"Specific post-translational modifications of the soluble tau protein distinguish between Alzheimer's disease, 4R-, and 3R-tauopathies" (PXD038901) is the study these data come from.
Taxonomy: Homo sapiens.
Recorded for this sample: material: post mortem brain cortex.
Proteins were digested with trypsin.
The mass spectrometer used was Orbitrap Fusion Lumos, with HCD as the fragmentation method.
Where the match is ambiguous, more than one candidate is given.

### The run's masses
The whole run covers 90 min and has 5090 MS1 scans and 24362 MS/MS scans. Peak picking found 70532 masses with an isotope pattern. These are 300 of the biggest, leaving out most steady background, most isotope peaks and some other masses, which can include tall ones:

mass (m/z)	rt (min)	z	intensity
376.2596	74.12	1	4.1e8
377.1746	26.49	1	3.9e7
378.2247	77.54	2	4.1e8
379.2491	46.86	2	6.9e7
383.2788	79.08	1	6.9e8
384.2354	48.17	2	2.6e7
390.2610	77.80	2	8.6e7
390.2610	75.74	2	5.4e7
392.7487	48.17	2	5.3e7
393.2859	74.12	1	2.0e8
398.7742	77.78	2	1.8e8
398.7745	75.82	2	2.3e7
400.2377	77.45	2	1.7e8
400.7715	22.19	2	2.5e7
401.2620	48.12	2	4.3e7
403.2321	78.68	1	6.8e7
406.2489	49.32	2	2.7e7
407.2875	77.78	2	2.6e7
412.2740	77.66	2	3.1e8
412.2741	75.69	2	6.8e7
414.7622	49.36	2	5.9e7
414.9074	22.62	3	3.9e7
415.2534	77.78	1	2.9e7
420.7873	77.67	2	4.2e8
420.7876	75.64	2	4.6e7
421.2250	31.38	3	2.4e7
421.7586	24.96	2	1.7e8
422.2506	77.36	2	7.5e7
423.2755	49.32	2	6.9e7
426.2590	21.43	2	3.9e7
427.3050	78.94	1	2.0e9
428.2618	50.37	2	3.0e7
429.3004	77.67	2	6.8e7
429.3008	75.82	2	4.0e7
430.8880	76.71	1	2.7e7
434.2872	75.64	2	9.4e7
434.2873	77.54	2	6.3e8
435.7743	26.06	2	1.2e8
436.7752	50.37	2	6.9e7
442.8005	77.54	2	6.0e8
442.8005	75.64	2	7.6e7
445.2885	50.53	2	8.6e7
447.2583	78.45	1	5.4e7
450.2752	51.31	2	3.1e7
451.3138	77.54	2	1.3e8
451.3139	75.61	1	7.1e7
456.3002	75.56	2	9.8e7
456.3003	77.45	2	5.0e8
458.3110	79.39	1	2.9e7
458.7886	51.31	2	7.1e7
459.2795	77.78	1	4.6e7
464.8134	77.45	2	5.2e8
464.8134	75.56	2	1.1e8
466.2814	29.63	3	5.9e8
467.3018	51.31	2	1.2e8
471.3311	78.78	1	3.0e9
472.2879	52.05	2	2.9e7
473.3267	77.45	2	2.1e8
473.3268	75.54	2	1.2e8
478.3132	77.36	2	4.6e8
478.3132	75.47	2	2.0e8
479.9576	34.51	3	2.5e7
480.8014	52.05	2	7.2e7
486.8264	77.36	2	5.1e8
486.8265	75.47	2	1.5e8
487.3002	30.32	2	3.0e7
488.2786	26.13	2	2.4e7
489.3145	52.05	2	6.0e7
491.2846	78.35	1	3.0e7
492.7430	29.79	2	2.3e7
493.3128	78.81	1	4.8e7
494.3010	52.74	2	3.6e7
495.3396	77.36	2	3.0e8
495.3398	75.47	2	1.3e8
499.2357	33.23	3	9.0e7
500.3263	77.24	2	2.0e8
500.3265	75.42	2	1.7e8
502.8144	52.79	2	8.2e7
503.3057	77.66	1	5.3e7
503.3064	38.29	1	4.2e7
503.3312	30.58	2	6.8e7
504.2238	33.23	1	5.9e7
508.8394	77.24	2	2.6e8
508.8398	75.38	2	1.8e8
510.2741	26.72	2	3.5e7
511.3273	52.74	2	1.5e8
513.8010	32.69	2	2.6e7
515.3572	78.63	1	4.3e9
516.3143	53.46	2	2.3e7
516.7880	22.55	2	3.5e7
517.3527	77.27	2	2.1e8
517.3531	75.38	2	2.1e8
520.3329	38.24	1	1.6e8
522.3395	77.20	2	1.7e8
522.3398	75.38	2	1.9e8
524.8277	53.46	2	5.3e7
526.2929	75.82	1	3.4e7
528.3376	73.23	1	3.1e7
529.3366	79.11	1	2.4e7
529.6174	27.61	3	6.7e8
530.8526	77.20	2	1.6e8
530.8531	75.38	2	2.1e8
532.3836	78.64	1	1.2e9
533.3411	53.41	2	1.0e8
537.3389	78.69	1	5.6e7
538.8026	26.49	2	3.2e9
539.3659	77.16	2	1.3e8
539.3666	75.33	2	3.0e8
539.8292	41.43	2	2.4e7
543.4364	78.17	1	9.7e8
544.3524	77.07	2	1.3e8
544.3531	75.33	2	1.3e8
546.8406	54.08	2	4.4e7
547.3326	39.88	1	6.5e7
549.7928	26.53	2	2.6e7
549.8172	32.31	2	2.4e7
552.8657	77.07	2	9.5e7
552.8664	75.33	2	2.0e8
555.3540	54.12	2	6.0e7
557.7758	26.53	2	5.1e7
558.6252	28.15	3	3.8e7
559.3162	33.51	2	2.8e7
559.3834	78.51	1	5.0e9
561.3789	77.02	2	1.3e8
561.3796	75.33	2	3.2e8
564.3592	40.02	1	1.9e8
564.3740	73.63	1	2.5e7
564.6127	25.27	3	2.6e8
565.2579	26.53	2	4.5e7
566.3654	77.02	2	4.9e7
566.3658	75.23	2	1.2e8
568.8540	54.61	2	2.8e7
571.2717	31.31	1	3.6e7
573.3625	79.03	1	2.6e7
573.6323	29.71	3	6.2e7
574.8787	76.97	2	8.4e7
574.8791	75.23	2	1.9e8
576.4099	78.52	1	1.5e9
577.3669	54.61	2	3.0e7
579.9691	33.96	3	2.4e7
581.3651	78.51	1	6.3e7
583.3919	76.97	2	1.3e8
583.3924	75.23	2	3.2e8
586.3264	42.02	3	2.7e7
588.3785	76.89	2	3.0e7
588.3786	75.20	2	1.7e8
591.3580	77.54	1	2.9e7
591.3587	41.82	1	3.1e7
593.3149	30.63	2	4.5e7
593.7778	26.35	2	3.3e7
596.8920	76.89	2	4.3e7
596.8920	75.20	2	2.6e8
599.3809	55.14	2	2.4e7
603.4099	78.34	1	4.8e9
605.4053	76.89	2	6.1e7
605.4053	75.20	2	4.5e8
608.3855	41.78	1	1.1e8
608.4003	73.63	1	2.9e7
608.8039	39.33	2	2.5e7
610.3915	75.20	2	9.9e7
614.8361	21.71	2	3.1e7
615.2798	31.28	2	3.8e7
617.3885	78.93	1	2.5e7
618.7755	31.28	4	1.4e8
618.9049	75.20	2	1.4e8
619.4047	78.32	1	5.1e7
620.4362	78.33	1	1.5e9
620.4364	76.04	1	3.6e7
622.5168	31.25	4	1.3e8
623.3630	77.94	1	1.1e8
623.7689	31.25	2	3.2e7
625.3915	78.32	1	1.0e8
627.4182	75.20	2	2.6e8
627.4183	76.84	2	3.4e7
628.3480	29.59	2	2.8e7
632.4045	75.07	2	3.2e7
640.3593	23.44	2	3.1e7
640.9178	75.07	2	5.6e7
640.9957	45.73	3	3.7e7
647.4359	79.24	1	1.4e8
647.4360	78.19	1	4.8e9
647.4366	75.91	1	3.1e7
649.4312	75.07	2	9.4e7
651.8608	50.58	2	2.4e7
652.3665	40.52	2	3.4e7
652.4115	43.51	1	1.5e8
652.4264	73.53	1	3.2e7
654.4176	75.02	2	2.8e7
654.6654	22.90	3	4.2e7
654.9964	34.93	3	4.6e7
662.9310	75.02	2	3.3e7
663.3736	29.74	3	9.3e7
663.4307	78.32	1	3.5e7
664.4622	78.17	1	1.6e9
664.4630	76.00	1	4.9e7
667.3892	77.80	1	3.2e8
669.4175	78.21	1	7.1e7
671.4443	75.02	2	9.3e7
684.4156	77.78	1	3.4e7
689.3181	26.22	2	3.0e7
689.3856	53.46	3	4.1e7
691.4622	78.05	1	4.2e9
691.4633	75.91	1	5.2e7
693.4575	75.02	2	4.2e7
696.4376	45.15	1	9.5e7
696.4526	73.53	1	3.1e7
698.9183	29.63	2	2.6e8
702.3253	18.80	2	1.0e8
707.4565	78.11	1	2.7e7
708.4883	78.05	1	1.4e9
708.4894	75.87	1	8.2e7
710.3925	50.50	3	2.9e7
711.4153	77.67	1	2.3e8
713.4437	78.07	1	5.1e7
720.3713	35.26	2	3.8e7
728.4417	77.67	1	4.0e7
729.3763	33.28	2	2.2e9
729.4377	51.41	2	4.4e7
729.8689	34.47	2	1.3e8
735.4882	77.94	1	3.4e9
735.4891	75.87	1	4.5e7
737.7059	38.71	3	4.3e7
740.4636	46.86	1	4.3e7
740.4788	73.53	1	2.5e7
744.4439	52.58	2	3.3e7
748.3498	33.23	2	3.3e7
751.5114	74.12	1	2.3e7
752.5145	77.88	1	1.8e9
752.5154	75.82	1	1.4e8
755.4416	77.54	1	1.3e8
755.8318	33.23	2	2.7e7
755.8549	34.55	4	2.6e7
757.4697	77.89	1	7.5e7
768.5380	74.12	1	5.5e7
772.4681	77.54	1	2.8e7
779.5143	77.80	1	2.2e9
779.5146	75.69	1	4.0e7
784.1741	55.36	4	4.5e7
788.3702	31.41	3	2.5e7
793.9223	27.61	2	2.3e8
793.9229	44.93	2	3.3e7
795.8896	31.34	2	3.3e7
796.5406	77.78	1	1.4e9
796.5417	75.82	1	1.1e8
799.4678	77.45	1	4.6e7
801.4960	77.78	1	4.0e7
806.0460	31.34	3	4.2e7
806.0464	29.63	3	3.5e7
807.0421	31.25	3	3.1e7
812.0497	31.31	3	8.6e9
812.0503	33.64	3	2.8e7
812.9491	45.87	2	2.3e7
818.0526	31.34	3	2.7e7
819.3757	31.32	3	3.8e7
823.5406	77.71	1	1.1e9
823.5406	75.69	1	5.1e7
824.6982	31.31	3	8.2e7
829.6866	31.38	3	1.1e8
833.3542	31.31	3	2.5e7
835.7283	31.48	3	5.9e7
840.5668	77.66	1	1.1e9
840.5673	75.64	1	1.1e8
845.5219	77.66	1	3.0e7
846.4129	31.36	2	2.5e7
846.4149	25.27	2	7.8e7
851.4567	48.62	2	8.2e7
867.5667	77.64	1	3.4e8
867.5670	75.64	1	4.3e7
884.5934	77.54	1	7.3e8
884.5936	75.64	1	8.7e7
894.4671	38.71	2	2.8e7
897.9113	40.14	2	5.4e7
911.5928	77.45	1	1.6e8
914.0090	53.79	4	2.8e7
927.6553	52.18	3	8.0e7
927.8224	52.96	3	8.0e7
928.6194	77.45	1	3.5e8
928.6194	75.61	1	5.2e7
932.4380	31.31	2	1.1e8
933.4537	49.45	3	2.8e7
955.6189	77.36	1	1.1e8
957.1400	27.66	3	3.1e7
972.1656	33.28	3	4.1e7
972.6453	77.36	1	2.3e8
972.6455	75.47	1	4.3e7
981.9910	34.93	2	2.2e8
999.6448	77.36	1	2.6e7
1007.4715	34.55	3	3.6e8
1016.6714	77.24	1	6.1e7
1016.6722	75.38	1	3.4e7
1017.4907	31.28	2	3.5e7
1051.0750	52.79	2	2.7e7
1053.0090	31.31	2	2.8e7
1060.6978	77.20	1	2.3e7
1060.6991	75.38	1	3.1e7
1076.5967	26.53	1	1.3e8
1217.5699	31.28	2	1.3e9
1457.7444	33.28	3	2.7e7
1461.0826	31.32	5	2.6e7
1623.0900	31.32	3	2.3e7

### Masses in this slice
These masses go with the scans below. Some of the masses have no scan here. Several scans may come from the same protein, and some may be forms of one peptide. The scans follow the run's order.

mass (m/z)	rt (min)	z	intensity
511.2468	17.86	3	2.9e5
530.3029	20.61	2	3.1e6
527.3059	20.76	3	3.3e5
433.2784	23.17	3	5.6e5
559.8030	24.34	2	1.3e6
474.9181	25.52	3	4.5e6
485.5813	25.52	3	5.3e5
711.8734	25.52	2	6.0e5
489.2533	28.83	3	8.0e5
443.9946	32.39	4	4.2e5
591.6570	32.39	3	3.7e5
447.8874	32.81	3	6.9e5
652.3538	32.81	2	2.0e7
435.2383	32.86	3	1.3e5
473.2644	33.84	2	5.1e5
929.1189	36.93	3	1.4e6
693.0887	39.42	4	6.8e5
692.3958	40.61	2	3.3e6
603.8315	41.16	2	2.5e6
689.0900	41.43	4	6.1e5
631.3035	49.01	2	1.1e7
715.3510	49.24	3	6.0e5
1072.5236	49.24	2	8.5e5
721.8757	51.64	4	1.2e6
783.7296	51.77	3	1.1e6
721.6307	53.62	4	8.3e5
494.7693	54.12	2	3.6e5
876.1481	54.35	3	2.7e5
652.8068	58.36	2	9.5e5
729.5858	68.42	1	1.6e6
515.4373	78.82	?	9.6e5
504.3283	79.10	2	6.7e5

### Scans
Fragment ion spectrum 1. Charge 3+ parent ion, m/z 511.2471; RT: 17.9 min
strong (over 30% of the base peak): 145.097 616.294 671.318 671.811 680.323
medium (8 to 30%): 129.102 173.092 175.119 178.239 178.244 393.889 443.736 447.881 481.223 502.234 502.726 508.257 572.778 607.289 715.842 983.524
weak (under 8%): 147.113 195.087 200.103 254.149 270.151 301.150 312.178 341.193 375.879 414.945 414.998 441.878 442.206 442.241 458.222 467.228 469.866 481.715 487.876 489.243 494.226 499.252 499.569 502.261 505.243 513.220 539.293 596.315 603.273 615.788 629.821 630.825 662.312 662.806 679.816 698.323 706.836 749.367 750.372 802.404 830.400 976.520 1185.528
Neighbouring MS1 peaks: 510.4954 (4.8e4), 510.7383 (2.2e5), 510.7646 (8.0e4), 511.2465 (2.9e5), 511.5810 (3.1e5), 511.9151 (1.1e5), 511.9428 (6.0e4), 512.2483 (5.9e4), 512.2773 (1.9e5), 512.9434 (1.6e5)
Match: TAQSEETRVW[Dioxidation]HR
Est. probability: 90%
Lower-ranked matches: nothing close
From: Calcium/calmodulin-dependent protein kinase type II subunit alpha (CAMK2A, Q9UQM7)
Peak labels: 145.097: a2+, 173.092: b2+, 175.119: y1+, 200.103: internal AQ, 301.150: b3+, 312.178: y2+, 443.736: y6++, 499.252: y7-H2O++, 505.243: precursor-H2O+++, 508.257: y7++, 513.220: y3-NH3+, 572.778: y8++, 607.289: y9-H2O++, 616.294: y9++, 671.318: y10-H2O++, 671.811: y10-NH3++, 680.323: y10++, 706.836: y11-H2O++, 715.842: y11++

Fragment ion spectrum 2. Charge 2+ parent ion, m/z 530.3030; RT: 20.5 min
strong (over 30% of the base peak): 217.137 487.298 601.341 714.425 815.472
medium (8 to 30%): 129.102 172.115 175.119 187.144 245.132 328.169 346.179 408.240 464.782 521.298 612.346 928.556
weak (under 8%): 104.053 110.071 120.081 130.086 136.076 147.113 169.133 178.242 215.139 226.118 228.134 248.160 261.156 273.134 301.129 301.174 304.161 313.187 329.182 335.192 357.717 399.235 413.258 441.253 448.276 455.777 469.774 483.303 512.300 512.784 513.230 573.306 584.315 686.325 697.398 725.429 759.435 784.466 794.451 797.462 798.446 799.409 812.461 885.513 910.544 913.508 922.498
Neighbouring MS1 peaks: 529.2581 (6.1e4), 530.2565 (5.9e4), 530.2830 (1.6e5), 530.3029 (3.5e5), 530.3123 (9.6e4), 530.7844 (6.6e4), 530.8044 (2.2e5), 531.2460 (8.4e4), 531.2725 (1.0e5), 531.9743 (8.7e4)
Match: MLTINPSKR
Est. probability: 99%
Lower-ranked matches: nothing close
From: Calcium/calmodulin-dependent protein kinase type II subunit alpha (CAMK2A, Q9UQM7)
Peak labels: 104.053: imm(M), 175.119: y1+, 187.144: internal LT-CO, 215.139: internal LT, 217.137: a2+, 228.134: internal IN, 245.132: b2+, 301.174: y5++, 313.187: internal PSK, 328.169: b3-H2O+, 329.182: internal TIN, 346.179: b3+, 357.717: y6++, 399.235: y7-H2O++, 408.240: y7++, 441.253: b4-H2O+, 455.777: y8-H2O++, 464.782: y8++, 487.298: y4+, 521.298: precursor-H2O++, 573.306: b5+, 584.315: y5-NH3+, 601.341: y5+, 697.398: y6-NH3+, 714.425: y6+, 797.462: y7-H2O+, 798.446: y7-NH3+, 815.472: y7+, 910.544: y8-H2O+, 928.556: y8+
Probable second peptide in the scan: RINVELSTK (2+, m/z 530.31): 147.113: y1+, 248.160: y2+, 335.192: y3+, 448.276: y4+, 483.303: b4+, 612.346: b5+, 725.429: b6+, 812.461: b7+, 913.508: b8+

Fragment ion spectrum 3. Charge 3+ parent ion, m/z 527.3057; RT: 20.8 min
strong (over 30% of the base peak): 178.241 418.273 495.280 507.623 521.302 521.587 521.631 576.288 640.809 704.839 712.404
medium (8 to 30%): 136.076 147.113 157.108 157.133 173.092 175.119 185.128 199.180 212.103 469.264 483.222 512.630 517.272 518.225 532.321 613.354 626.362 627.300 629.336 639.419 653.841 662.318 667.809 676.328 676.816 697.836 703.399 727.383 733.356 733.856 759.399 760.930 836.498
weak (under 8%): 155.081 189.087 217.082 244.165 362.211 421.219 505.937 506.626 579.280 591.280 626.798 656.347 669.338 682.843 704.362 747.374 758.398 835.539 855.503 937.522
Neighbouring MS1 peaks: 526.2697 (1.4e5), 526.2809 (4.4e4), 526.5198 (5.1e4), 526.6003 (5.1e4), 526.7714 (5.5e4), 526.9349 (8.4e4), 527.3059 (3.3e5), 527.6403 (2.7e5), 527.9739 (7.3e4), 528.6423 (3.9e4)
Match: RPTLSAPLARPTSGR
Est. probability: 99%
Lower-ranked matches: nothing close
From: Dynamin-3 (DNM3, Q9UQ16)
Peak labels: 157.108: y1-H2O+, 175.119: y1+, 362.211: b7++, 469.264: y9-NH3++, 517.272: y5+, 521.302: precursor-H2O+++, 521.631: precursor-NH3+++, 532.321: b10++, 613.354: y12++, 626.362: b6+, 656.347: y6-NH3+, 703.399: b14++, 712.404: y14++, 727.383: y7-NH3+, 836.498: b8+, 937.522: y9-NH3+

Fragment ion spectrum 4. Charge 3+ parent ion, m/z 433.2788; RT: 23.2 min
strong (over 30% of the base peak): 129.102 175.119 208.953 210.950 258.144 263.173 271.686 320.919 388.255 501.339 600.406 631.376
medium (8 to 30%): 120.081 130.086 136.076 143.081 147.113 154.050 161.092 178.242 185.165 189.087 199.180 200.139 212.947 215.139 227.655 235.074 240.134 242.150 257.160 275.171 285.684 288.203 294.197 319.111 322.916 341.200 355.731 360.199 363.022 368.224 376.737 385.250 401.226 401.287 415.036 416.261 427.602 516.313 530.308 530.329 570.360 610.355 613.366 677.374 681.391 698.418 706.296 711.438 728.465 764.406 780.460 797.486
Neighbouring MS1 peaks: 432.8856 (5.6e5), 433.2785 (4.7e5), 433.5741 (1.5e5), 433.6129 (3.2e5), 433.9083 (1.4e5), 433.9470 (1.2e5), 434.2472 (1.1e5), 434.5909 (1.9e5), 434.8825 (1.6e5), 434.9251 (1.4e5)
Match: KKELAQVLLQK
Est. probability: 99%
Lower-ranked matches: nothing close
From: Methylmalonic aciduria type A protein, mitochondrial (MMAA, Q8IVH4)
Peak labels: 129.102: b2++, 130.086: y1-NH3+, 147.113: y1+, 257.160: y2-H2O+, 258.144: y2-NH3+, 275.171: y2+, 285.684: b5++, 341.200: b6-NH3++, 388.255: y3+, 427.602: precursor-NH3+++, 501.339: y4+, 570.360: b5+, 600.406: y5+, 681.391: b6-NH3+, 698.418: b6+, 711.438: y6-NH3+, 728.465: y6+, 780.460: b7-NH3+, 797.486: b7+

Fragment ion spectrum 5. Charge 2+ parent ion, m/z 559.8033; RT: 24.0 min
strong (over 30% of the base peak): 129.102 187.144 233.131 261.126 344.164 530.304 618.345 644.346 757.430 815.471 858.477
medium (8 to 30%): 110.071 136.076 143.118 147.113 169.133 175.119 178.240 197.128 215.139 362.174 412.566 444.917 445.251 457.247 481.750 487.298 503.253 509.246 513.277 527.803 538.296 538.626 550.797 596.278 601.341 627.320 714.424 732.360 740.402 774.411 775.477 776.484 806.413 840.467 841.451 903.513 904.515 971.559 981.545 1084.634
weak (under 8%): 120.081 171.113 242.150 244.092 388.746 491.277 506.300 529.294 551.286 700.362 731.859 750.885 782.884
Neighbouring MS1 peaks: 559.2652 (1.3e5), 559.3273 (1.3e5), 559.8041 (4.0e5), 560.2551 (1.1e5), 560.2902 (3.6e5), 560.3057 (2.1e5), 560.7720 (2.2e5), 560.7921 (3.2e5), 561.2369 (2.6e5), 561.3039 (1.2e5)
Match: M[Oxidation]LTINPSK[Carbamyl]R
Est. probability: 90%
Lower-ranked matches: nothing close
From: Calcium/calmodulin-dependent protein kinase type II subunit alpha (CAMK2A, Q9UQM7)
Peak labels: 175.119: y1+, 187.144: internal LT-CO, 197.128: b2-CH4SO+, 215.139: internal LT, 233.131: a2+, 261.126: b2+, 344.164: b3-H2O+, 362.174: b3+, 457.247: b4-H2O+, 513.277: y4-NH3+, 527.803: precursor-CH4SO++, 530.304: y4+, 550.797: precursor-H2O++, 551.286: precursor-NH3++, 627.320: y5-NH3+, 644.346: y5+, 740.402: y6-NH3+, 757.430: y6+, 840.467: y7-H2O+, 841.451: y7-NH3+, 858.477: y7+, 971.559: y8+

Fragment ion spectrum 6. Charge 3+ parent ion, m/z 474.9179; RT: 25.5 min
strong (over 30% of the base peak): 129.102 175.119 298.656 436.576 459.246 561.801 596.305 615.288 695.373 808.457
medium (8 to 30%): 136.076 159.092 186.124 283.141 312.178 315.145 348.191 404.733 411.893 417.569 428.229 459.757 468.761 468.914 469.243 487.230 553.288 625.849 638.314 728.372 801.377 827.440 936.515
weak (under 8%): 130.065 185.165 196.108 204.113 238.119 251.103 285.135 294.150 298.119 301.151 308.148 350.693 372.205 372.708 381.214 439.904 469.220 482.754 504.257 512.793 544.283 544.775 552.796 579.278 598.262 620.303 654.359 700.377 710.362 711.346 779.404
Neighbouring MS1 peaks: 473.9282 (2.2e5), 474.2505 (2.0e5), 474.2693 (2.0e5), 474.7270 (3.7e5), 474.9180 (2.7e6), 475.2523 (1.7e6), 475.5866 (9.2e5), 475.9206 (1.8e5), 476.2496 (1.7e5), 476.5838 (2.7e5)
Match: DGKWQIVHFHR
Est. probability: 99%
Lower-ranked matches: nothing close
From: Calcium/calmodulin-dependent protein kinase type II subunit alpha (CAMK2A, Q9UQM7)
Peak labels: 159.092: imm(W), 175.119: y1+, 186.124: internal GK, 283.141: b3-H2O+, 285.135: internal HF, 298.656: y4++, 301.151: b3+, 308.148: b5++, 312.178: y2+, 315.145: internal WQ, 348.191: y5++, 372.205: internal GKW, 404.733: y6++, 417.569: y9+++, 428.229: internal WQI, 436.576: y10+++, 459.246: y3+, 468.761: y7++, 468.914: precursor-H2O+++, 469.220: b4-H2O+, 469.243: precursor-NH3+++, 482.754: b8++, 487.230: b4+, 553.288: y8-NH3++, 561.801: y8++, 579.278: y4-NH3+, 596.305: y4+, 598.262: b5-NH3+, 615.288: b5+, 625.849: y9++, 654.359: y10++, 695.373: y5+, 700.377: a6+, 710.362: b6-H2O+, 711.346: b6-NH3+, 728.372: b6+, 808.457: y6+, 827.440: b7+, 936.515: y7+

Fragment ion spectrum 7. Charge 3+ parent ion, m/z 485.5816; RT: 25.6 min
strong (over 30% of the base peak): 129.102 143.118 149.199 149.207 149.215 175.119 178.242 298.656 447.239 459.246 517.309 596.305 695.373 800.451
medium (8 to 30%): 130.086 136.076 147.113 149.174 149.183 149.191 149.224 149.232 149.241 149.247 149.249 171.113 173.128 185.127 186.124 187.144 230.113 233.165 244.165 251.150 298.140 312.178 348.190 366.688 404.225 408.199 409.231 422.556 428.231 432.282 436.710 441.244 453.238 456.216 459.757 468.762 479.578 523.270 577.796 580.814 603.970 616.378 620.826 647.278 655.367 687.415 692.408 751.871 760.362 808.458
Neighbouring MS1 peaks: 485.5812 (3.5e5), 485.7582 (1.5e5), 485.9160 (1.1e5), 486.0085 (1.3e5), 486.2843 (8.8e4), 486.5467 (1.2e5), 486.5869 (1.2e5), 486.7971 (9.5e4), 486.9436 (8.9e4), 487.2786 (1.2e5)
Relative to scan 6, the neutral mass is about 31.99 Da heavier. Recurring here: that scan's y2+, y3+, y4+, y4++, y5+, y5++, y6+ and y7++. Moved by the same mass, divided by the ion's charge: scan 6's b5+ to 647.278, b6+ to 760.362, y8++ to 577.796, y9+++ to 428.231, y10+++ to 447.239.
Match: DGKW[Dioxidation]QIVHFHR
Est. probability: 90%
Lower-ranked matches: nothing close
From: Calcium/calmodulin-dependent protein kinase type II subunit alpha (CAMK2A, Q9UQM7)
Peak labels: 175.119: y1+, 298.656: y4++, 312.178: y2+, 348.190: y5++, 428.231: y9+++, 447.239: y10+++, 459.246: y3+, 468.762: y7++, 479.578: precursor-H2O+++, 577.796: y8++, 596.305: y4+, 647.278: b5+, 695.373: y5+, 760.362: b6+, 808.458: y6+

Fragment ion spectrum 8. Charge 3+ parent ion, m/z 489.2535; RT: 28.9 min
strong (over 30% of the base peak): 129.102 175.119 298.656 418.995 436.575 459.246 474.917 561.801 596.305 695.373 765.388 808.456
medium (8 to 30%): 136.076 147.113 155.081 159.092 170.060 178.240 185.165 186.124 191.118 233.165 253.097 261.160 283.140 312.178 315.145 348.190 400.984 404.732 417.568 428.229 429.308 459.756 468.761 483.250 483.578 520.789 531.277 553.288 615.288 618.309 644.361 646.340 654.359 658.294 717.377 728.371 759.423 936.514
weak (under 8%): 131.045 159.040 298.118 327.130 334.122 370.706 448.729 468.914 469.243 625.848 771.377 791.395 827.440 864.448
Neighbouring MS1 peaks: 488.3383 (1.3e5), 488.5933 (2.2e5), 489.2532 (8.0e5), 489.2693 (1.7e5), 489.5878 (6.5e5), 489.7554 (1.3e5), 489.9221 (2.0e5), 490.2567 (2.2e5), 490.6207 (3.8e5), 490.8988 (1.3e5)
Relative to scan 6, this peptide measures about 43.01 Da heavier. Recurring here: that scan's y6++, y7+, y7++, y8++, y9++, y9+++, y10++ and y10+++. Shifted by that mass: scan 6's b5+ to 658.294, b6+ to 771.377.
Match: [Carbamyl]-DGKWQIVHFHR
Est. probability: 85%
Lower-ranked matches: another sequence or form (15%)
From: Calcium/calmodulin-dependent protein kinase type II subunit alpha (CAMK2A, Q9UQM7)
Peak labels: 131.045: a1+, 159.040: b1+, 159.092: imm(W), 175.119: y1+, 186.124: internal GK, 298.656: y4++, 312.178: y2+, 315.145: internal WQ, 327.130: b3-NH3+, 348.190: y5++, 404.732: y6++, 417.568: y9+++, 428.229: internal WQI, 436.575: y10+++, 459.246: y3+, 468.761: y7++, 483.250: precursor-H2O+++, 483.578: precursor-NH3+++, 553.288: y8-NH3++, 561.801: y8++, 596.305: y4+, 625.848: y9++, 654.359: y10++, 658.294: b5+, 695.373: y5+, 771.377: b6+, 808.456: y6+, 936.514: y7+

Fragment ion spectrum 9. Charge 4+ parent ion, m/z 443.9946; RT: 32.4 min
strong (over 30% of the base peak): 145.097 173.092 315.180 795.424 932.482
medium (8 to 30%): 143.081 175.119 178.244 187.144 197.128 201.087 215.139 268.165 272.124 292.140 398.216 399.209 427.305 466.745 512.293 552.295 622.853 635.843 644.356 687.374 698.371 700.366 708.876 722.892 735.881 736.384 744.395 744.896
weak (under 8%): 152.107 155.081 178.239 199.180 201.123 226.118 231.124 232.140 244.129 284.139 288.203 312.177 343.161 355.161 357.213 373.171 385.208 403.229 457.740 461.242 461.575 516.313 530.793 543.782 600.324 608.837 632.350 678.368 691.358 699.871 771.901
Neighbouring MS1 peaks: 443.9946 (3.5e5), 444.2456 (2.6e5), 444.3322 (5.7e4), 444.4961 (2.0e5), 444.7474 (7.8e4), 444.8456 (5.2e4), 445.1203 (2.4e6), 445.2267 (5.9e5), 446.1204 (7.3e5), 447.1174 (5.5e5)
Match: ITAAEALK[Carbamyl]HPWISHR
Est. probability: 90%
Lower-ranked matches: nothing close
From: Calcium/calmodulin-dependent protein kinase type II subunit alpha (CAMK2A, Q9UQM7)
Peak labels: 143.081: internal AA, 145.097: internal TA-CO, 155.081: internal TA-H2O, 173.092: internal TA, 175.119: y1+, 187.144: a2+, 197.128: b2-H2O+, 201.087: internal AE, 201.123: internal IS, 215.139: b2+, 226.118: internal TAA-H2O, 244.129: internal TAA, 268.165: b3-H2O+, 272.124: internal AAE, 284.139: internal PW, 312.177: y2+, 343.161: internal AAEA, 357.213: b4+, 373.171: internal TAAE, 385.208: internal AEAL, 398.216: y6++, 399.209: y3+, 457.740: y7-H2O++, 466.745: y7++, 512.293: y4+, 543.782: y8-NH3++, 552.295: y8++, 600.324: y9-NH3++, 608.837: y9++, 635.843: y10-NH3++, 644.356: y10++, 698.371: y5+, 699.871: y11-H2O++, 700.366: y11-NH3++, 708.876: y11++, 735.881: y12-NH3++, 736.384: y12-NH3++ 13C, 744.395: y12++, 744.896: y12++ 13C, 795.424: y6+, 932.482: y7+

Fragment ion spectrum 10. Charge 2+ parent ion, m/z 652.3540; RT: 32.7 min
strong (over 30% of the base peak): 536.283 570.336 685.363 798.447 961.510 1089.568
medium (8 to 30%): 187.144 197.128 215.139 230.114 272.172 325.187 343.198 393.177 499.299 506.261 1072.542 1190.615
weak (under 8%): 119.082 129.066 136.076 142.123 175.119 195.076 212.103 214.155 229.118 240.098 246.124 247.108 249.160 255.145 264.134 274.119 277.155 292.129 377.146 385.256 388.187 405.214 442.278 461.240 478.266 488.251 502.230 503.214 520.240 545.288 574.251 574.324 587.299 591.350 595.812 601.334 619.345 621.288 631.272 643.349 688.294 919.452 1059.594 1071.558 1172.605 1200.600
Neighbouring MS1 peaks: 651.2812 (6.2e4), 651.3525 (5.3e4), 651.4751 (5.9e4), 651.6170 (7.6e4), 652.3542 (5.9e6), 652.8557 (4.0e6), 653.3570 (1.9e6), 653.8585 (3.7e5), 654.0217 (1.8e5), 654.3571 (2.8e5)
Match: ITQYLDAGGIPR
Est. probability: 99%
Lower-ranked matches: nothing close
From: Calcium/calmodulin-dependent protein kinase type II subunit alpha (CAMK2A, Q9UQM7)
Peak labels: 129.066: internal AG, 136.076: imm(Y), 175.119: y1+, 187.144: a2+, 197.128: b2-H2O+, 212.103: internal TQ-H2O, 215.139: b2+, 229.118: internal LD, 230.114: internal TQ, 255.145: y2-NH3+, 264.134: internal QY-CO, 272.172: y2+, 277.155: y6-NH3++, 292.129: internal QY, 325.187: b3-H2O+, 343.198: b3+, 385.256: y3+, 393.177: internal TQY, 405.214: internal QYL, 442.278: y4+, 478.266: a4+, 488.251: b4-H2O+, 499.299: y5+, 506.261: b4+, 520.240: internal QYLD, 536.283: y10-H2O++, 545.288: y10++, 570.336: y6+, 587.299: y11-NH3++, 591.350: a5+, 595.812: y11++, 601.334: b5-H2O+, 619.345: b5+, 643.349: precursor-H2O++, 685.363: y7+, 798.447: y8+, 919.452: b9+, 961.510: y9+, 1071.558: y10-H2O+, 1072.542: y10-NH3+, 1089.568: y10+, 1172.605: y11-H2O+, 1190.615: y11+

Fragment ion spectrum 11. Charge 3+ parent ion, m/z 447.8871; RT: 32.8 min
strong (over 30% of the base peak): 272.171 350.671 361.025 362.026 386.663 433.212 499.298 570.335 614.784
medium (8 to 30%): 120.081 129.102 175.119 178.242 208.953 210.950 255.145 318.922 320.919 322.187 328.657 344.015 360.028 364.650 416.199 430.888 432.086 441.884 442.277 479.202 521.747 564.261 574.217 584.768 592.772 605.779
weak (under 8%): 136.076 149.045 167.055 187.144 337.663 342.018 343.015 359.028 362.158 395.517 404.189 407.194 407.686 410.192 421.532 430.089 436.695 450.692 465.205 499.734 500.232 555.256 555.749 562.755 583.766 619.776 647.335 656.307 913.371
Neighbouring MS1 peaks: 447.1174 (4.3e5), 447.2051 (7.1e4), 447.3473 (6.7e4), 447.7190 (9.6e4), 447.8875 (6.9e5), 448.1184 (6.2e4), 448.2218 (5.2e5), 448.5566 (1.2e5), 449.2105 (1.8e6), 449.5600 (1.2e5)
Against scan 10, this peptide measures about 37.95 Da heavier. Recurring here: scan 10's y1+, y2+, y4+, y5+ and y6+. Shifted by that mass, divided by the ion's charge: scan 10's y10++ to 564.261, y11++ to 614.784.
Match: ITQYLDAGGIPR plus a calcium ion in place of two protons (+37.947 Da), site not determined
Est. probability: 90%
Lower-ranked matches: nothing close
From: Calcium/calmodulin-dependent protein kinase type II subunit alpha (CAMK2A, Q9UQM7)
Peak labels: 136.076: imm(Y), 175.119: y1+, 187.144: a2+, 255.145: y2-NH3+, 272.171: y2+, 362.158: y7++, 410.192: y11+++, 441.884: precursor-H2O+++, 442.277: y4+, 499.298: y5+, 500.232: y9++, 555.256: y10-H2O++, 555.749: y10-NH3++, 564.261: y10++, 570.335: y6+, 605.779: y11-H2O++, 614.784: y11++

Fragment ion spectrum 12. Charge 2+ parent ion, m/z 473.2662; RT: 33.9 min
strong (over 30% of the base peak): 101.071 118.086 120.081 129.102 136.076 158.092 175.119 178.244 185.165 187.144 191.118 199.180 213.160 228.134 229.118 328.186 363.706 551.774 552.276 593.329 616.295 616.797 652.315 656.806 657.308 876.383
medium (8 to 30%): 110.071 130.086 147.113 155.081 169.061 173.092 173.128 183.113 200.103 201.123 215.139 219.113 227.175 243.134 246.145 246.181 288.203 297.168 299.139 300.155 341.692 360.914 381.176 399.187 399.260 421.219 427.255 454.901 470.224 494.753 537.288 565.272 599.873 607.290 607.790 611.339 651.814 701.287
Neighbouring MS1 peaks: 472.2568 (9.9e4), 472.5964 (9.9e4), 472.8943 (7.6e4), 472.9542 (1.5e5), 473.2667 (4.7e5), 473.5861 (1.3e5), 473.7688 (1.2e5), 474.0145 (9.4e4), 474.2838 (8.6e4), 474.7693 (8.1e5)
Match: LVDVTTAQV
Est. probability: 98%
Lower-ranked matches: nothing close
From: D-glutamate cyclase, mitochondrial (DGLUCY, Q7Z3D6)
Peak labels: 101.071: imm(Q), 118.086: y1+, 185.165: a2+, 213.160: b2+, 228.134: y2-H2O+, 229.118: y2-NH3+, 246.145: y2+, 300.155: y3-NH3+, 328.186: b3+, 399.260: a4+, 427.255: b4+, 611.339: b6-H2O+

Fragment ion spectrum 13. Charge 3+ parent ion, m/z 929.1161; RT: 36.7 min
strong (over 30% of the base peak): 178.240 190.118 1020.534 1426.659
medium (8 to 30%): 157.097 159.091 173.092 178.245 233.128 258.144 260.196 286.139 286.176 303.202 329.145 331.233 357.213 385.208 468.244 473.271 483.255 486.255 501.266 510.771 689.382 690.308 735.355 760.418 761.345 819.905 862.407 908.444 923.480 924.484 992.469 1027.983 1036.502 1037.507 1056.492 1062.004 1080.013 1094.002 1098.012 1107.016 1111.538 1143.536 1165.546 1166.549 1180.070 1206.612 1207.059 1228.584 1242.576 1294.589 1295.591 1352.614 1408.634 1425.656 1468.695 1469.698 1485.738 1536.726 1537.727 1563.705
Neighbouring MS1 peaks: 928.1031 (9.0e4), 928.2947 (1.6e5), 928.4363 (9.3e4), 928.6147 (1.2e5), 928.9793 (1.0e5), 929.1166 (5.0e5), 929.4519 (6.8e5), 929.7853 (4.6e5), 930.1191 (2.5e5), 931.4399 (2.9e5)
Match: SGVSGIVGM[Oxidation]EVDGLPFHNTHAEM[Oxidation]IQK
Est. probability: 60%
Lower-ranked matches: another sequence or form (40%)
From: D-glutamate cyclase, mitochondrial (DGLUCY, Q7Z3D6), if the peptide is right
Peak labels: 258.144: y2-NH3+, 473.271: a6+, 483.255: b6-H2O+, 501.266: b6+, 819.905: y14++, 1056.492: y18-NH3++, 1468.695: y12+, 1469.698: y12+ 13C

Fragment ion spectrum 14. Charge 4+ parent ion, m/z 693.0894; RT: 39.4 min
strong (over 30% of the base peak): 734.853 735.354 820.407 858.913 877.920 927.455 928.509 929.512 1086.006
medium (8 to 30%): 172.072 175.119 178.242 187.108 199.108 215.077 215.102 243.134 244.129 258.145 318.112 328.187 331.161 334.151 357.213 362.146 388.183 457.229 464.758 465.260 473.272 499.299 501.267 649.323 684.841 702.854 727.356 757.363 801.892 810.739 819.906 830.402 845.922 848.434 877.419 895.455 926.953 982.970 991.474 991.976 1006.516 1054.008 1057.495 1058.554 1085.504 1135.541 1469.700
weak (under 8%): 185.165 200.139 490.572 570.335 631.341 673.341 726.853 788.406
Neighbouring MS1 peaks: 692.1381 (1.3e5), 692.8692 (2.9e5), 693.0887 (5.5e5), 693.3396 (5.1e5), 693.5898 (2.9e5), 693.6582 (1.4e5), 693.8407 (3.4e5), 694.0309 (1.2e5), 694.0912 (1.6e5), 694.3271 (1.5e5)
Match: SGVSGIVGMEVDGLPFHNTHAEM[Oxidation]IQK
Est. probability: 90%
Lower-ranked matches: nothing close
From: D-glutamate cyclase, mitochondrial (DGLUCY, Q7Z3D6)
Peak labels: 244.129: b3+, 258.145: y2-NH3+, 331.161: b4+, 388.183: b5+, 473.272: a6+, 501.267: b6+, 702.854: y12-CH4SO++, 734.853: y12++, 735.354: y12++ 13C, 819.906: y14++, 820.407: y14++ 13C, 877.419: y15++, 877.920: y15++ 13C, 926.953: y16++, 927.455: y16++ 13C, 982.970: y17-NH3++, 991.474: y17++, 991.976: y17++ 13C, 1085.504: y19++

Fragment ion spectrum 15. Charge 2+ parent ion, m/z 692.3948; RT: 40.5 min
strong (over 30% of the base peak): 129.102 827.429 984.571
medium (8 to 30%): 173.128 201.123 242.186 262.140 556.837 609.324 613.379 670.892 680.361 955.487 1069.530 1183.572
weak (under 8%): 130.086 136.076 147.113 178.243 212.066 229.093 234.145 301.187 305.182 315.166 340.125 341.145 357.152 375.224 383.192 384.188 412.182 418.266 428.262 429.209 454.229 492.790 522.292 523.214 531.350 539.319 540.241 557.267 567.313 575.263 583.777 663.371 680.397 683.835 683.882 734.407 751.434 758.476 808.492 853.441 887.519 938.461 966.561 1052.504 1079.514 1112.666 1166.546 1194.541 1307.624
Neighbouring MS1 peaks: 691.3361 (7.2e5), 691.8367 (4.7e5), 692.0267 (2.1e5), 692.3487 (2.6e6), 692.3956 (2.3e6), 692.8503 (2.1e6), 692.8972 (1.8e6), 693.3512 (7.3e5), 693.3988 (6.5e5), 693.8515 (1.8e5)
Match: [Carbamyl]-DLKPENLLLASK
Est. probability: 85%
Lower-ranked matches: another sequence or form (15%)
From: Calcium/calmodulin-dependent protein kinase type II subunit alpha (CAMK2A, Q9UQM7) (or a close relative)
Peak labels: 129.102: y1-H2O+, 130.086: y1-NH3+, 147.113: y1+, 234.145: y2+, 305.182: y3+, 341.145: internal PEN, 383.192: b3-NH3+, 418.266: y4+, 454.229: internal PENL, 492.790: y9++, 531.350: y5+, 556.837: y10++, 567.313: b10-NH3++, 613.379: y11++, 680.397: internal PENLLL, 683.882: precursor-NH3++, 758.476: y7+, 853.441: b7+, 887.519: y8+, 966.561: y9-H2O+, 984.571: y9+, 1112.666: y10+

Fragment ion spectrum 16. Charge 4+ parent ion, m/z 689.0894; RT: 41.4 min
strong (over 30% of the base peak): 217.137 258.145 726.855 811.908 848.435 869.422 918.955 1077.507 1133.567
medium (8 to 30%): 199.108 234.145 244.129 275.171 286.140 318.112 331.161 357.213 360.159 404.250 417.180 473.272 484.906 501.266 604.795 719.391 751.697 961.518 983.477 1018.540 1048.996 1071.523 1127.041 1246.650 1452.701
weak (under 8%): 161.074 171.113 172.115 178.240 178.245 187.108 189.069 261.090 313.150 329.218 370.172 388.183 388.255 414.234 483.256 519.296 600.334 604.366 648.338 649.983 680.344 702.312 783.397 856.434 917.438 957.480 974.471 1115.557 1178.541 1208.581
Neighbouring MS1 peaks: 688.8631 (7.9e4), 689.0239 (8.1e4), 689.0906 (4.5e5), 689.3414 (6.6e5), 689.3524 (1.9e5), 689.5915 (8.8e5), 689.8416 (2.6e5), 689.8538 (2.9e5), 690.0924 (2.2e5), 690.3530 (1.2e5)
Against scan 14, this peptide measures about 16.00 Da lighter. Recurring here: that scan's b3+, b4+, b5+ and b6+. Shifted by that mass, divided by the ion's charge: that scan's y12++ to 726.855, y14++ to 811.908, y15++ to 869.422, y16++ to 918.955, y17++ to 983.477.
Match: SGVSGIVGMEVDGLPFHNTHAEMIQK
Est. probability: 99%
Lower-ranked matches: nothing close
From: D-glutamate cyclase, mitochondrial (DGLUCY, Q7Z3D6)
Peak labels: 161.074: internal GM-CO, 171.113: internal GI, 187.108: internal VS, 189.069: internal GM, 244.129: b3+, 258.145: y2-NH3+, 261.090: internal ME, 275.171: y2+, 286.140: internal DGL, 313.150: b4-H2O+, 318.112: internal GME, 331.161: b4+, 357.213: internal VSGI, 360.159: internal MEV, 370.172: b5-H2O+, 388.183: b5+, 388.255: y3+, 417.180: internal VGME, 473.272: a6+, 483.256: b6-H2O+, 484.906: y12+++, 501.266: b6+, 519.296: y4+, 600.334: b7+, 604.795: y10++, 648.338: y5+, 726.855: y12++, 751.697: y20+++, 783.397: y13++, 811.908: y14++, 856.434: y7+, 869.422: y15++, 917.438: b10+, 918.955: y16++, 957.480: y8+, 974.471: y17-H2O++, 983.477: y17++, 1048.996: y18++, 1071.523: y9+, 1077.507: y19++, 1127.041: y20++, 1208.581: y10+, 1452.701: y12+

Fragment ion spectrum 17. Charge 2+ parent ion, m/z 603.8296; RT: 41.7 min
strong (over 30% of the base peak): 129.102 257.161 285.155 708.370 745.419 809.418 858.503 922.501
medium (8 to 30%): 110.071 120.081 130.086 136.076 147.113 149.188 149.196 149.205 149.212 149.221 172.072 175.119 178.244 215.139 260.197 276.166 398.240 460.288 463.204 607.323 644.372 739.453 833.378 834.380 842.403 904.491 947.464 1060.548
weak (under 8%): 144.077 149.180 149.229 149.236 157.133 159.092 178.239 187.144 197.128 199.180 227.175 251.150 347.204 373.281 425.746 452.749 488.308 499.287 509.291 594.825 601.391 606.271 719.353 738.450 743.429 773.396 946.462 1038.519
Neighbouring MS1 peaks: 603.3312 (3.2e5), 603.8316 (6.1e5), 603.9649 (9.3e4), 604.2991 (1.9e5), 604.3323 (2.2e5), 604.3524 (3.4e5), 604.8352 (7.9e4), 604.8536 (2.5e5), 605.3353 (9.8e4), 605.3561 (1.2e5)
Match: [Carbamyl]-GAILTTM[Oxidation]LATR
Est. probability: 85%
Lower-ranked matches: another sequence or form (15%)
From: Calcium/calmodulin-dependent protein kinase type II subunit alpha (CAMK2A, Q9UQM7) (or a close relative)
Peak labels: 144.077: a2+, 172.072: b2+, 175.119: y1+, 187.144: internal LT-CO, 197.128: internal LT-H2O, 199.180: internal IL-CO, 215.139: internal LT, 227.175: internal IL, 257.161: a3+, 276.166: y2+, 285.155: b3+, 347.204: y3+, 398.240: b4+, 452.749: y8-H2O++, 460.288: y4+, 499.287: b5+, 509.291: y9-H2O++, 594.825: precursor-H2O++, 607.323: y5+, 644.372: y6-CH4SO+, 708.370: y6+, 745.419: y7-CH4SO+, 809.418: y7+, 858.503: y8-CH4SO+, 904.491: y8-H2O+, 922.501: y8+

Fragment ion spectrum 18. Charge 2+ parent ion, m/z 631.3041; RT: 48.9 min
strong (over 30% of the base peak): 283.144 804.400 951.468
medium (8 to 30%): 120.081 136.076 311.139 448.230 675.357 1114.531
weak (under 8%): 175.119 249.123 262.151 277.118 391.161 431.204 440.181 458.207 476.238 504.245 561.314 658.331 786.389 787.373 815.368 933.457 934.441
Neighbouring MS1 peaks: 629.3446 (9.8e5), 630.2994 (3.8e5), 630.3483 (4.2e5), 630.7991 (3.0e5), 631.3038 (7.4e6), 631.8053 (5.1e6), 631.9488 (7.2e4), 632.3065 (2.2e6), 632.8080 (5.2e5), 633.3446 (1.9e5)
Match: FYFENLWSR
Est. probability: 99%
Lower-ranked matches: nothing close
From: Calcium/calmodulin-dependent protein kinase type II subunit alpha (CAMK2A, Q9UQM7)
Peak labels: 120.081: imm(F), 136.076: imm(Y), 175.119: y1+, 249.123: internal FE-CO, 262.151: y2+, 277.118: internal FE, 283.144: a2+, 311.139: b2+, 391.161: internal FEN, 431.204: y3-NH3+, 440.181: internal YFE, 448.230: y3+, 458.207: b3+, 476.238: y7++, 504.245: internal FENL, 561.314: y4+, 658.331: y5-NH3+, 675.357: y5+, 786.389: y6-H2O+, 787.373: y6-NH3+, 804.400: y6+, 933.457: y7-H2O+, 934.441: y7-NH3+, 951.468: y7+, 1114.531: y8+

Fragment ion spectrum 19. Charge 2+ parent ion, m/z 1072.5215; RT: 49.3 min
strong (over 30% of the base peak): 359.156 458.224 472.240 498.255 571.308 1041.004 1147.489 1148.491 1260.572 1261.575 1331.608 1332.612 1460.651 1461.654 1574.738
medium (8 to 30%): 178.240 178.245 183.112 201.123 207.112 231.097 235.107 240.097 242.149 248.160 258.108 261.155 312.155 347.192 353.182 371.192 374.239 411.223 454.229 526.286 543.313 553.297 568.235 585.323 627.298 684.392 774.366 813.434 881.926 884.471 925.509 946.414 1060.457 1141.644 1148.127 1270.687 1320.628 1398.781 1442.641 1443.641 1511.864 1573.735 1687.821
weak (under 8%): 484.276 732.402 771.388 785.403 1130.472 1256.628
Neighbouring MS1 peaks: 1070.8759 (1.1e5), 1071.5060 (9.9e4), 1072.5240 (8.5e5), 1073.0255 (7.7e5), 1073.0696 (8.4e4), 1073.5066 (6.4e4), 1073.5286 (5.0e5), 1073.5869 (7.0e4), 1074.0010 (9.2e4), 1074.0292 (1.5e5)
Match: VTEQLIEAISNGDFESYTK
Est. probability: 99%
Lower-ranked matches: nothing close
From: Calcium/calmodulin-dependent protein kinase type II subunit alpha (CAMK2A, Q9UQM7)
Peak labels: 183.112: b2-H2O+, 201.123: b2+, 231.097: internal TE, 240.097: internal EQ-H2O, 242.149: internal QL, 248.160: y2+, 258.108: internal EQ, 312.155: b3-H2O+, 353.182: internal EQL-H2O, 359.156: internal TEQ, 371.192: internal EQL, 411.223: y3+, 458.224: b4+, 472.240: internal TEQL, 484.276: internal EQLI, 498.255: y4+, 543.313: a5+, 553.297: b5-H2O+, 571.308: b5+, 627.298: y5+, 684.392: b6+, 774.366: y6+, 813.434: b7+, 884.471: b8+, 946.414: y8+, 1060.457: y9+, 1130.472: y10-NH3+, 1147.489: y10+, 1148.491: y10+ 13C, 1260.572: y11+, 1261.575: y11+ 13C, 1331.608: y12+, 1442.641: y13-H2O+, 1460.651: y13+, 1573.735: y14+

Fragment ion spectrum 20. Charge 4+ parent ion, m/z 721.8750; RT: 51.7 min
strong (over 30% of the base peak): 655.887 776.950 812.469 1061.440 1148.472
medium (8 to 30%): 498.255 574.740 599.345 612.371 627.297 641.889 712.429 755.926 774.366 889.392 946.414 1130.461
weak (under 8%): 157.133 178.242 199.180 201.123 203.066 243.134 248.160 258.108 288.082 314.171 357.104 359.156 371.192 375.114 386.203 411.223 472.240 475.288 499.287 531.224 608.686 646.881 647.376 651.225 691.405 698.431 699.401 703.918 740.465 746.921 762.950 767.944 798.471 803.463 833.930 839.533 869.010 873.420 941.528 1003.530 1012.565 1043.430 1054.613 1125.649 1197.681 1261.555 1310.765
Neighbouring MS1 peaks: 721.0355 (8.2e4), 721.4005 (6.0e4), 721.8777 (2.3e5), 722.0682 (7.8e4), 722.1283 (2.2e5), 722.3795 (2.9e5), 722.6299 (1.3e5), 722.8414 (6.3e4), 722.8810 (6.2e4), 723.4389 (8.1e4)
Against scan 19, the neutral mass is about 740.44 Da heavier. The peaks in common include scan 19's y2+, y3+, y4+, y5+, y6+ and y8+.
Match: KQEIIKVTEQLIEAISN[Deamidated]GDFESYTK
Est. probability: 99%
Lower-ranked matches: nothing close
From: Calcium/calmodulin-dependent protein kinase type II subunit alpha (CAMK2A, Q9UQM7)
Peak labels: 201.123: internal VT, 203.066: internal SN[Deamidated], 243.134: internal EI, 248.160: y2+, 258.108: internal QE, 288.082: internal N[Deamidated]GD, 314.171: internal IEA, 359.156: internal TEQ, 371.192: internal QEI, 375.114: internal SN[Deamidated]GD, 386.203: b3+, 411.223: y3+, 472.240: internal TEQL, 475.288: b12+++, 498.255: y4+, 499.287: b4+, 531.224: y9++, 574.740: y10++, 599.345: b10++, 608.686: b16+++, 612.371: b5+, 627.297: y5+, 646.881: b11-H2O++, 647.376: b11-NH3++, 655.887: b11++, 703.918: b12-NH3++, 712.429: b12++, 740.465: b6+, 767.944: b13-H2O++, 774.366: y6+, 776.950: b13++, 803.463: b14-H2O++, 812.469: b14++, 839.533: b7+, 869.010: b15++, 889.392: y7+, 946.414: y8+, 1043.430: y9-H2O+, 1061.440: y9+, 1130.461: y10-H2O+, 1148.472: y10+, 1197.681: b10+, 1261.555: y11+, 1310.765: b11+

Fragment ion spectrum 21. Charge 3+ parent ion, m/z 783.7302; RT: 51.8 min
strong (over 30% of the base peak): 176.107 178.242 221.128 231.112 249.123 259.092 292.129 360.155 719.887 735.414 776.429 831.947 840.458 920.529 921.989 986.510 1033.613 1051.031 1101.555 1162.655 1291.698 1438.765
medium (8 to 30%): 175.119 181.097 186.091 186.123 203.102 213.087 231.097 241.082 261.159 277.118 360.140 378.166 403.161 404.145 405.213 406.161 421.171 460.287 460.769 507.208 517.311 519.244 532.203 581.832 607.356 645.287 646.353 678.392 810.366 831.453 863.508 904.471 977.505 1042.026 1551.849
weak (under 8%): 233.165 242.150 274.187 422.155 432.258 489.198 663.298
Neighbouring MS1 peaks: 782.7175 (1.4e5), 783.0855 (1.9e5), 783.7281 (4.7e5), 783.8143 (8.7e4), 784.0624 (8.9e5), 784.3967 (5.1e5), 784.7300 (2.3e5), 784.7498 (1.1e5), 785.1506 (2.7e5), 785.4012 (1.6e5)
Match: FTEEYQLFEELGKGAFSVVR
Est. probability: 99%
Lower-ranked matches: nothing close
From: Calcium/calmodulin-dependent protein kinase type II subunit alpha (CAMK2A, Q9UQM7)
Peak labels: 175.119: y1+, 186.123: internal GK, 203.102: internal TE-CO, 213.087: internal TE-H2O, 221.128: a2+, 231.097: internal TE, 231.112: b2-H2O+, 233.165: internal LF-CO, 241.082: internal EE-H2O, 242.150: internal QL, 249.123: b2+, 259.092: internal EE, 261.159: internal LF, 274.187: y2+, 277.118: internal FE, 292.129: internal YQ, 360.140: internal TEE, 360.155: b3-H2O+, 378.166: b3+, 403.161: internal EYQ-H2O, 404.145: internal EEY-H2O, 405.213: internal YQL, 406.161: internal FEE, 421.171: internal EYQ, 422.155: internal EEY, 432.258: y8++, 460.287: y4+, 460.769: y9++, 489.198: b4-H2O+, 507.208: b4+, 517.311: y10++, 519.244: internal LFEE, 581.832: y11++, 607.356: y5+, 646.353: y12++, 678.392: y6+, 719.887: y13++, 735.414: y7+, 776.429: y14++, 831.453: y15-H2O++, 831.947: y15-NH3++, 840.458: y15++, 863.508: y8+, 920.529: y9+, 921.989: y16++, 977.505: y17-H2O++, 986.510: y17++, 1033.613: y10+, 1042.026: y18-H2O++, 1051.031: y18++, 1101.555: y19++, 1162.655: y11+, 1291.698: y12+, 1438.765: y13+, 1551.849: y14+

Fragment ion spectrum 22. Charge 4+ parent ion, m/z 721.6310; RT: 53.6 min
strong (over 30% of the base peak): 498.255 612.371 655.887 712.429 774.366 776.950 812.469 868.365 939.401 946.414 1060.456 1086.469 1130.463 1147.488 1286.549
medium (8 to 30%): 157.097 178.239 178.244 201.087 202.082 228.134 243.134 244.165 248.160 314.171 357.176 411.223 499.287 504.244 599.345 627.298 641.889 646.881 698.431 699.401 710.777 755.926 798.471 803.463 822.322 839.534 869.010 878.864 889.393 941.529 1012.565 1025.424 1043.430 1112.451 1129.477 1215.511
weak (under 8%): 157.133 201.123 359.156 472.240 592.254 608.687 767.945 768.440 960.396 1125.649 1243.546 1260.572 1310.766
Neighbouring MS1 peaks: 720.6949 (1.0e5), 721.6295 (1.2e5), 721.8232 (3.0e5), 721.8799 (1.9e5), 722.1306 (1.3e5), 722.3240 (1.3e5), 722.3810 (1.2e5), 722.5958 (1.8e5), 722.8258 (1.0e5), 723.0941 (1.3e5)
Against scan 20, this peptide measures about 0.98 Da lighter. Shared peaks include scan 20's b16+++, y2+, y3+, y4+, y5+, y6+, y7+ and y8+. Moved by the same mass: that scan's y9+ to 1060.456, y10+ to 1147.488, y11+ to 1260.572.
Match: KQEIIKVTEQLIEAISNGDFESYTK
Est. probability: 99%
Lower-ranked matches: nothing close
From: Calcium/calmodulin-dependent protein kinase type II subunit alpha (CAMK2A, Q9UQM7)
Peak labels: 201.087: internal EA, 201.123: internal VT, 202.082: internal SN, 243.134: internal EI, 248.160: y2+, 314.171: internal IEA, 359.156: internal TEQ, 411.223: y3+, 472.240: internal TEQL, 498.255: y4+, 499.287: b4+, 599.345: b10++, 608.687: b16+++, 612.371: b5+, 627.298: y5+, 646.881: b11-H2O++, 655.887: b11++, 712.429: b12++, 767.945: b13-H2O++, 768.440: b13-NH3++, 774.366: y6+, 776.950: b13++, 803.463: b14-H2O++, 812.469: b14++, 839.534: b7+, 869.010: b15++, 889.393: y7+, 946.414: y8+, 1043.430: y9-NH3+, 1060.456: y9+, 1129.477: y10-H2O+, 1130.463: y10-NH3+, 1147.488: y10+, 1243.546: y11-NH3+, 1260.572: y11+, 1310.766: b11+

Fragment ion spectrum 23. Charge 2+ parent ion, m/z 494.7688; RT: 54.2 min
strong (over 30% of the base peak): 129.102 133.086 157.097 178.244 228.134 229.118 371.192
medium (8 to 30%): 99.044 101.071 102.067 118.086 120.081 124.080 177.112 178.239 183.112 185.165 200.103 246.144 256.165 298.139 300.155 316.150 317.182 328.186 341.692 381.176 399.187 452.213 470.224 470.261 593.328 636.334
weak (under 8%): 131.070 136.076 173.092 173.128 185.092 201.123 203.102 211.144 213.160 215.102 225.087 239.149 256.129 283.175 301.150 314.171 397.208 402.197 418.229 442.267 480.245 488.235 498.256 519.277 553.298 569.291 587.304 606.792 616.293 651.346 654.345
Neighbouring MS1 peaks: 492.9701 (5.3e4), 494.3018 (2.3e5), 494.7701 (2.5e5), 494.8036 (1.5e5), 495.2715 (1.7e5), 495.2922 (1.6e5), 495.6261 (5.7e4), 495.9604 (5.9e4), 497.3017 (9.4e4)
Against scan 12, the neutral mass is about 43.01 Da heavier. The peaks in common include scan 12's y1+ and y2+. Shifted by that mass: scan 12's b2+ to 256.165, b3+ to 371.192, b4+ to 470.261.
Match: [Carbamyl]-LVDVTTAQV
Est. probability: 90%
Lower-ranked matches: nothing close
From: D-glutamate cyclase, mitochondrial (DGLUCY, Q7Z3D6)
Peak labels: 101.071: imm(Q), 118.086: y1+, 129.102: a1+, 157.097: b1+, 228.134: y2-H2O+, 229.118: y2-NH3+, 246.144: y2+, 256.165: b2+, 298.139: internal DVT-H2O, 300.155: y3-NH3+, 301.150: internal TAQ, 314.171: internal VDV, 316.150: internal DVT, 317.182: y3+, 371.192: b3+, 402.197: internal TTAQ, 418.229: y4+, 442.267: a4+, 470.261: b4+, 519.277: y5+, 553.298: b5-H2O+, 654.345: b6-H2O+

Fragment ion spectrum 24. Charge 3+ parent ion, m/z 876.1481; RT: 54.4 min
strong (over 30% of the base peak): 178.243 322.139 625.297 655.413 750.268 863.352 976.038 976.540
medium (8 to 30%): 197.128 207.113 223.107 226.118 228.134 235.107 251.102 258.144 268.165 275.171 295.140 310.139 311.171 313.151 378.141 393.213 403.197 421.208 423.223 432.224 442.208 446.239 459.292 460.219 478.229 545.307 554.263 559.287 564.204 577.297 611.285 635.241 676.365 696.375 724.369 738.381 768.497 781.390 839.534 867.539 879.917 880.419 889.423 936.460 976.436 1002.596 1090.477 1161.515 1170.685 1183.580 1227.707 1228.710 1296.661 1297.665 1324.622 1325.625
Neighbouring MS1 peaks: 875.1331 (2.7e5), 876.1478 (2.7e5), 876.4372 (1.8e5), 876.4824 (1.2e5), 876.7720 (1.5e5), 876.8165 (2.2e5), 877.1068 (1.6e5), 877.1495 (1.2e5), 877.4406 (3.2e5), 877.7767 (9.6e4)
Match: SYAVVGVPPDIMGIGPAYAIPVALQK
Est. probability: 95%
Lower-ranked matches: nothing close
From: 3-ketoacyl-CoA thiolase, peroxisomal (ACAA1, P09110)
Peak labels: 223.107: a2+, 226.118: internal GPA, 228.134: internal GIG, 251.102: b2+, 258.144: y2-NH3+, 268.165: internal IGP, 275.171: y2+, 310.139: internal PPD, 322.139: b3+, 393.213: a4+, 403.197: b4-H2O+, 421.208: b4+, 423.223: internal PPDI, 459.292: y4+, 554.263: internal PPDIM, 559.287: b6-H2O+, 577.297: b6+, 611.285: internal PPDIMG, 655.413: y6+, 676.365: b7+, 768.497: y7+, 839.534: y8+, 976.038: y19++, 1002.596: y9+, 1170.685: y11+, 1227.707: y12+, 1228.710: y12+ 13C

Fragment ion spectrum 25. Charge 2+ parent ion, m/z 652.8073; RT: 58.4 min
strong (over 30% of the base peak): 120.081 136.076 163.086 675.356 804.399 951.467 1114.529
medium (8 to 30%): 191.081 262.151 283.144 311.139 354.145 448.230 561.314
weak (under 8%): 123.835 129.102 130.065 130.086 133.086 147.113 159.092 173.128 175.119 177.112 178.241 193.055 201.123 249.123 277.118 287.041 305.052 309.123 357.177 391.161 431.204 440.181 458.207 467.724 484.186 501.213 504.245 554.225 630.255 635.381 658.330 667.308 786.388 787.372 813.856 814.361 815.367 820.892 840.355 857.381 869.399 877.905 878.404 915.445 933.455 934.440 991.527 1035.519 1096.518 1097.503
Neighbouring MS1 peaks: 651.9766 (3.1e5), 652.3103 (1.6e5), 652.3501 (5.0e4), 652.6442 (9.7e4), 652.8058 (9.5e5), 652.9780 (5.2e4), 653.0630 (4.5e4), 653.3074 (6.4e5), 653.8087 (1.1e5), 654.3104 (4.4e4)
Against scan 18, the neutral mass is about 43.01 Da heavier. Recurring here: that scan's y1+, y2+, y3+, y4+, y5+, y6+, y7+ and y8+. Shifted by that mass: scan 18's b2+ to 354.145, b3+ to 501.213.
Match: [Carbamyl]-FYFENLWSR
Est. probability: 70%
Lower-ranked matches: another sequence or form (30%)
From: Calcium/calmodulin-dependent protein kinase type II subunit alpha (CAMK2A, Q9UQM7), if the peptide is right
Peak labels: 120.081: imm(F), 136.076: imm(Y), 159.092: imm(W), 163.086: a1+, 175.119: y1+, 191.081: b1+, 249.123: internal FE-CO, 262.151: y2+, 277.118: internal FE, 283.144: internal YF-CO, 311.139: internal YF, 354.145: b2+, 357.177: internal ENL, 391.161: internal FEN, 431.204: y3-NH3+, 440.181: internal YFE, 448.230: y3+, 467.724: y7-NH3++, 501.213: b3+, 504.245: internal FENL, 554.225: internal YFEN, 561.314: y4+, 630.255: b4+, 658.330: y5-NH3+, 675.356: y5+, 786.388: y6-H2O+, 787.372: y6-NH3+, 804.399: y6+, 840.355: b6-NH3+, 857.381: b6+, 933.455: y7-H2O+, 934.440: y7-NH3+, 951.467: y7+, 1096.518: y8-H2O+, 1097.503: y8-NH3+, 1114.529: y8+

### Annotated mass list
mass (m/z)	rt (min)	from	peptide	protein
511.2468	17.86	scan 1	TAQSEETRVW[Dioxidation]HR	CAMK2A
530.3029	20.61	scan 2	MLTINPSKR	CAMK2A
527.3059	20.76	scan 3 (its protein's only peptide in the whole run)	RPTLSAPLARPTSGR	DNM3 (rests on one peptide)
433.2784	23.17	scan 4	KKELAQVLLQK	MMAA
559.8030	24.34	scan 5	M[Oxidation]LTINPSK[Carbamyl]R	CAMK2A
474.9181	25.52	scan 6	DGKWQIVHFHR	CAMK2A
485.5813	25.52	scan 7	DGKW[Dioxidation]QIVHFHR	CAMK2A
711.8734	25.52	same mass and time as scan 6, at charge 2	DGKWQIVHFHR	CAMK2A
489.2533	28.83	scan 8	[Carbamyl]-DGKWQIVHFHR	CAMK2A
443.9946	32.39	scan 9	ITAAEALK[Carbamyl]HPWISHR	CAMK2A
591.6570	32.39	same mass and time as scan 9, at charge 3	ITAAEALK[Carbamyl]HPWISHR	CAMK2A
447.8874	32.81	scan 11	ITQYLDAGGIPR with a calcium ion in place of two protons (+37.947 Da) (unlocalised)	CAMK2A
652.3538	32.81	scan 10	ITQYLDAGGIPR	CAMK2A
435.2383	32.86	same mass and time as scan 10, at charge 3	ITQYLDAGGIPR	CAMK2A
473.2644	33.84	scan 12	LVDVTTAQV	DGLUCY
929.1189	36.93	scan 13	SGVSGIVGM[Oxidation]EVDGLPFHNTHAEM[Oxidation]IQK (uncertain)	DGLUCY, if the peptide is right
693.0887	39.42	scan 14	SGVSGIVGMEVDGLPFHNTHAEM[Oxidation]IQK	DGLUCY
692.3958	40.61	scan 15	[Carbamyl]-DLKPENLLLASK	CAMK2A (or a close relative)
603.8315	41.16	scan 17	[Carbamyl]-GAILTTM[Oxidation]LATR	CAMK2A (or a close relative)
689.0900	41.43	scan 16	SGVSGIVGMEVDGLPFHNTHAEMIQK	DGLUCY
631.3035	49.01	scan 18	FYFENLWSR	CAMK2A
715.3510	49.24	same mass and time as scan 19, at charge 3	VTEQLIEAISNGDFESYTK	CAMK2A
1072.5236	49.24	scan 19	VTEQLIEAISNGDFESYTK	CAMK2A
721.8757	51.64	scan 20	KQEIIKVTEQLIEAISN[Deamidated]GDFESYTK	CAMK2A
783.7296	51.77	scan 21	FTEEYQLFEELGKGAFSVVR	CAMK2A
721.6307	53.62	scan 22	KQEIIKVTEQLIEAISNGDFESYTK	CAMK2A
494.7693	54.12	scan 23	[Carbamyl]-LVDVTTAQV	DGLUCY
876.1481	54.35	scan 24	SYAVVGVPPDIMGIGPAYAIPVALQK	ACAA1
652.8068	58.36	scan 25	[Carbamyl]-FYFENLWSR (uncertain)	CAMK2A, if the peptide is right
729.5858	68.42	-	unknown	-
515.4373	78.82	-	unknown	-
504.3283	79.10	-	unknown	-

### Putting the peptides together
- Scans 1, 2, 5, 6, 7, 8, 9, 10, 11, 15, 17, 18, 19, 20, 21 and 22: 11 peptides of Calcium/calmodulin-dependent protein kinase type II subunit alpha (CAMK2A, Q9UQM7). These scans cover residues 9-28, 135-146, 251-274, 301-311, 347-371, 397-405, 434-457 and 459-469 of its 478 residues. 2 of the peptides could also come from a close relative. Scan 25 may belong here too.
- Scans 12, 14, 16 and 23: 2 peptides of D-glutamate cyclase, mitochondrial (DGLUCY, Q7Z3D6). These scans cover residues 582-616 of its 616 residues. Scan 13 may belong here too.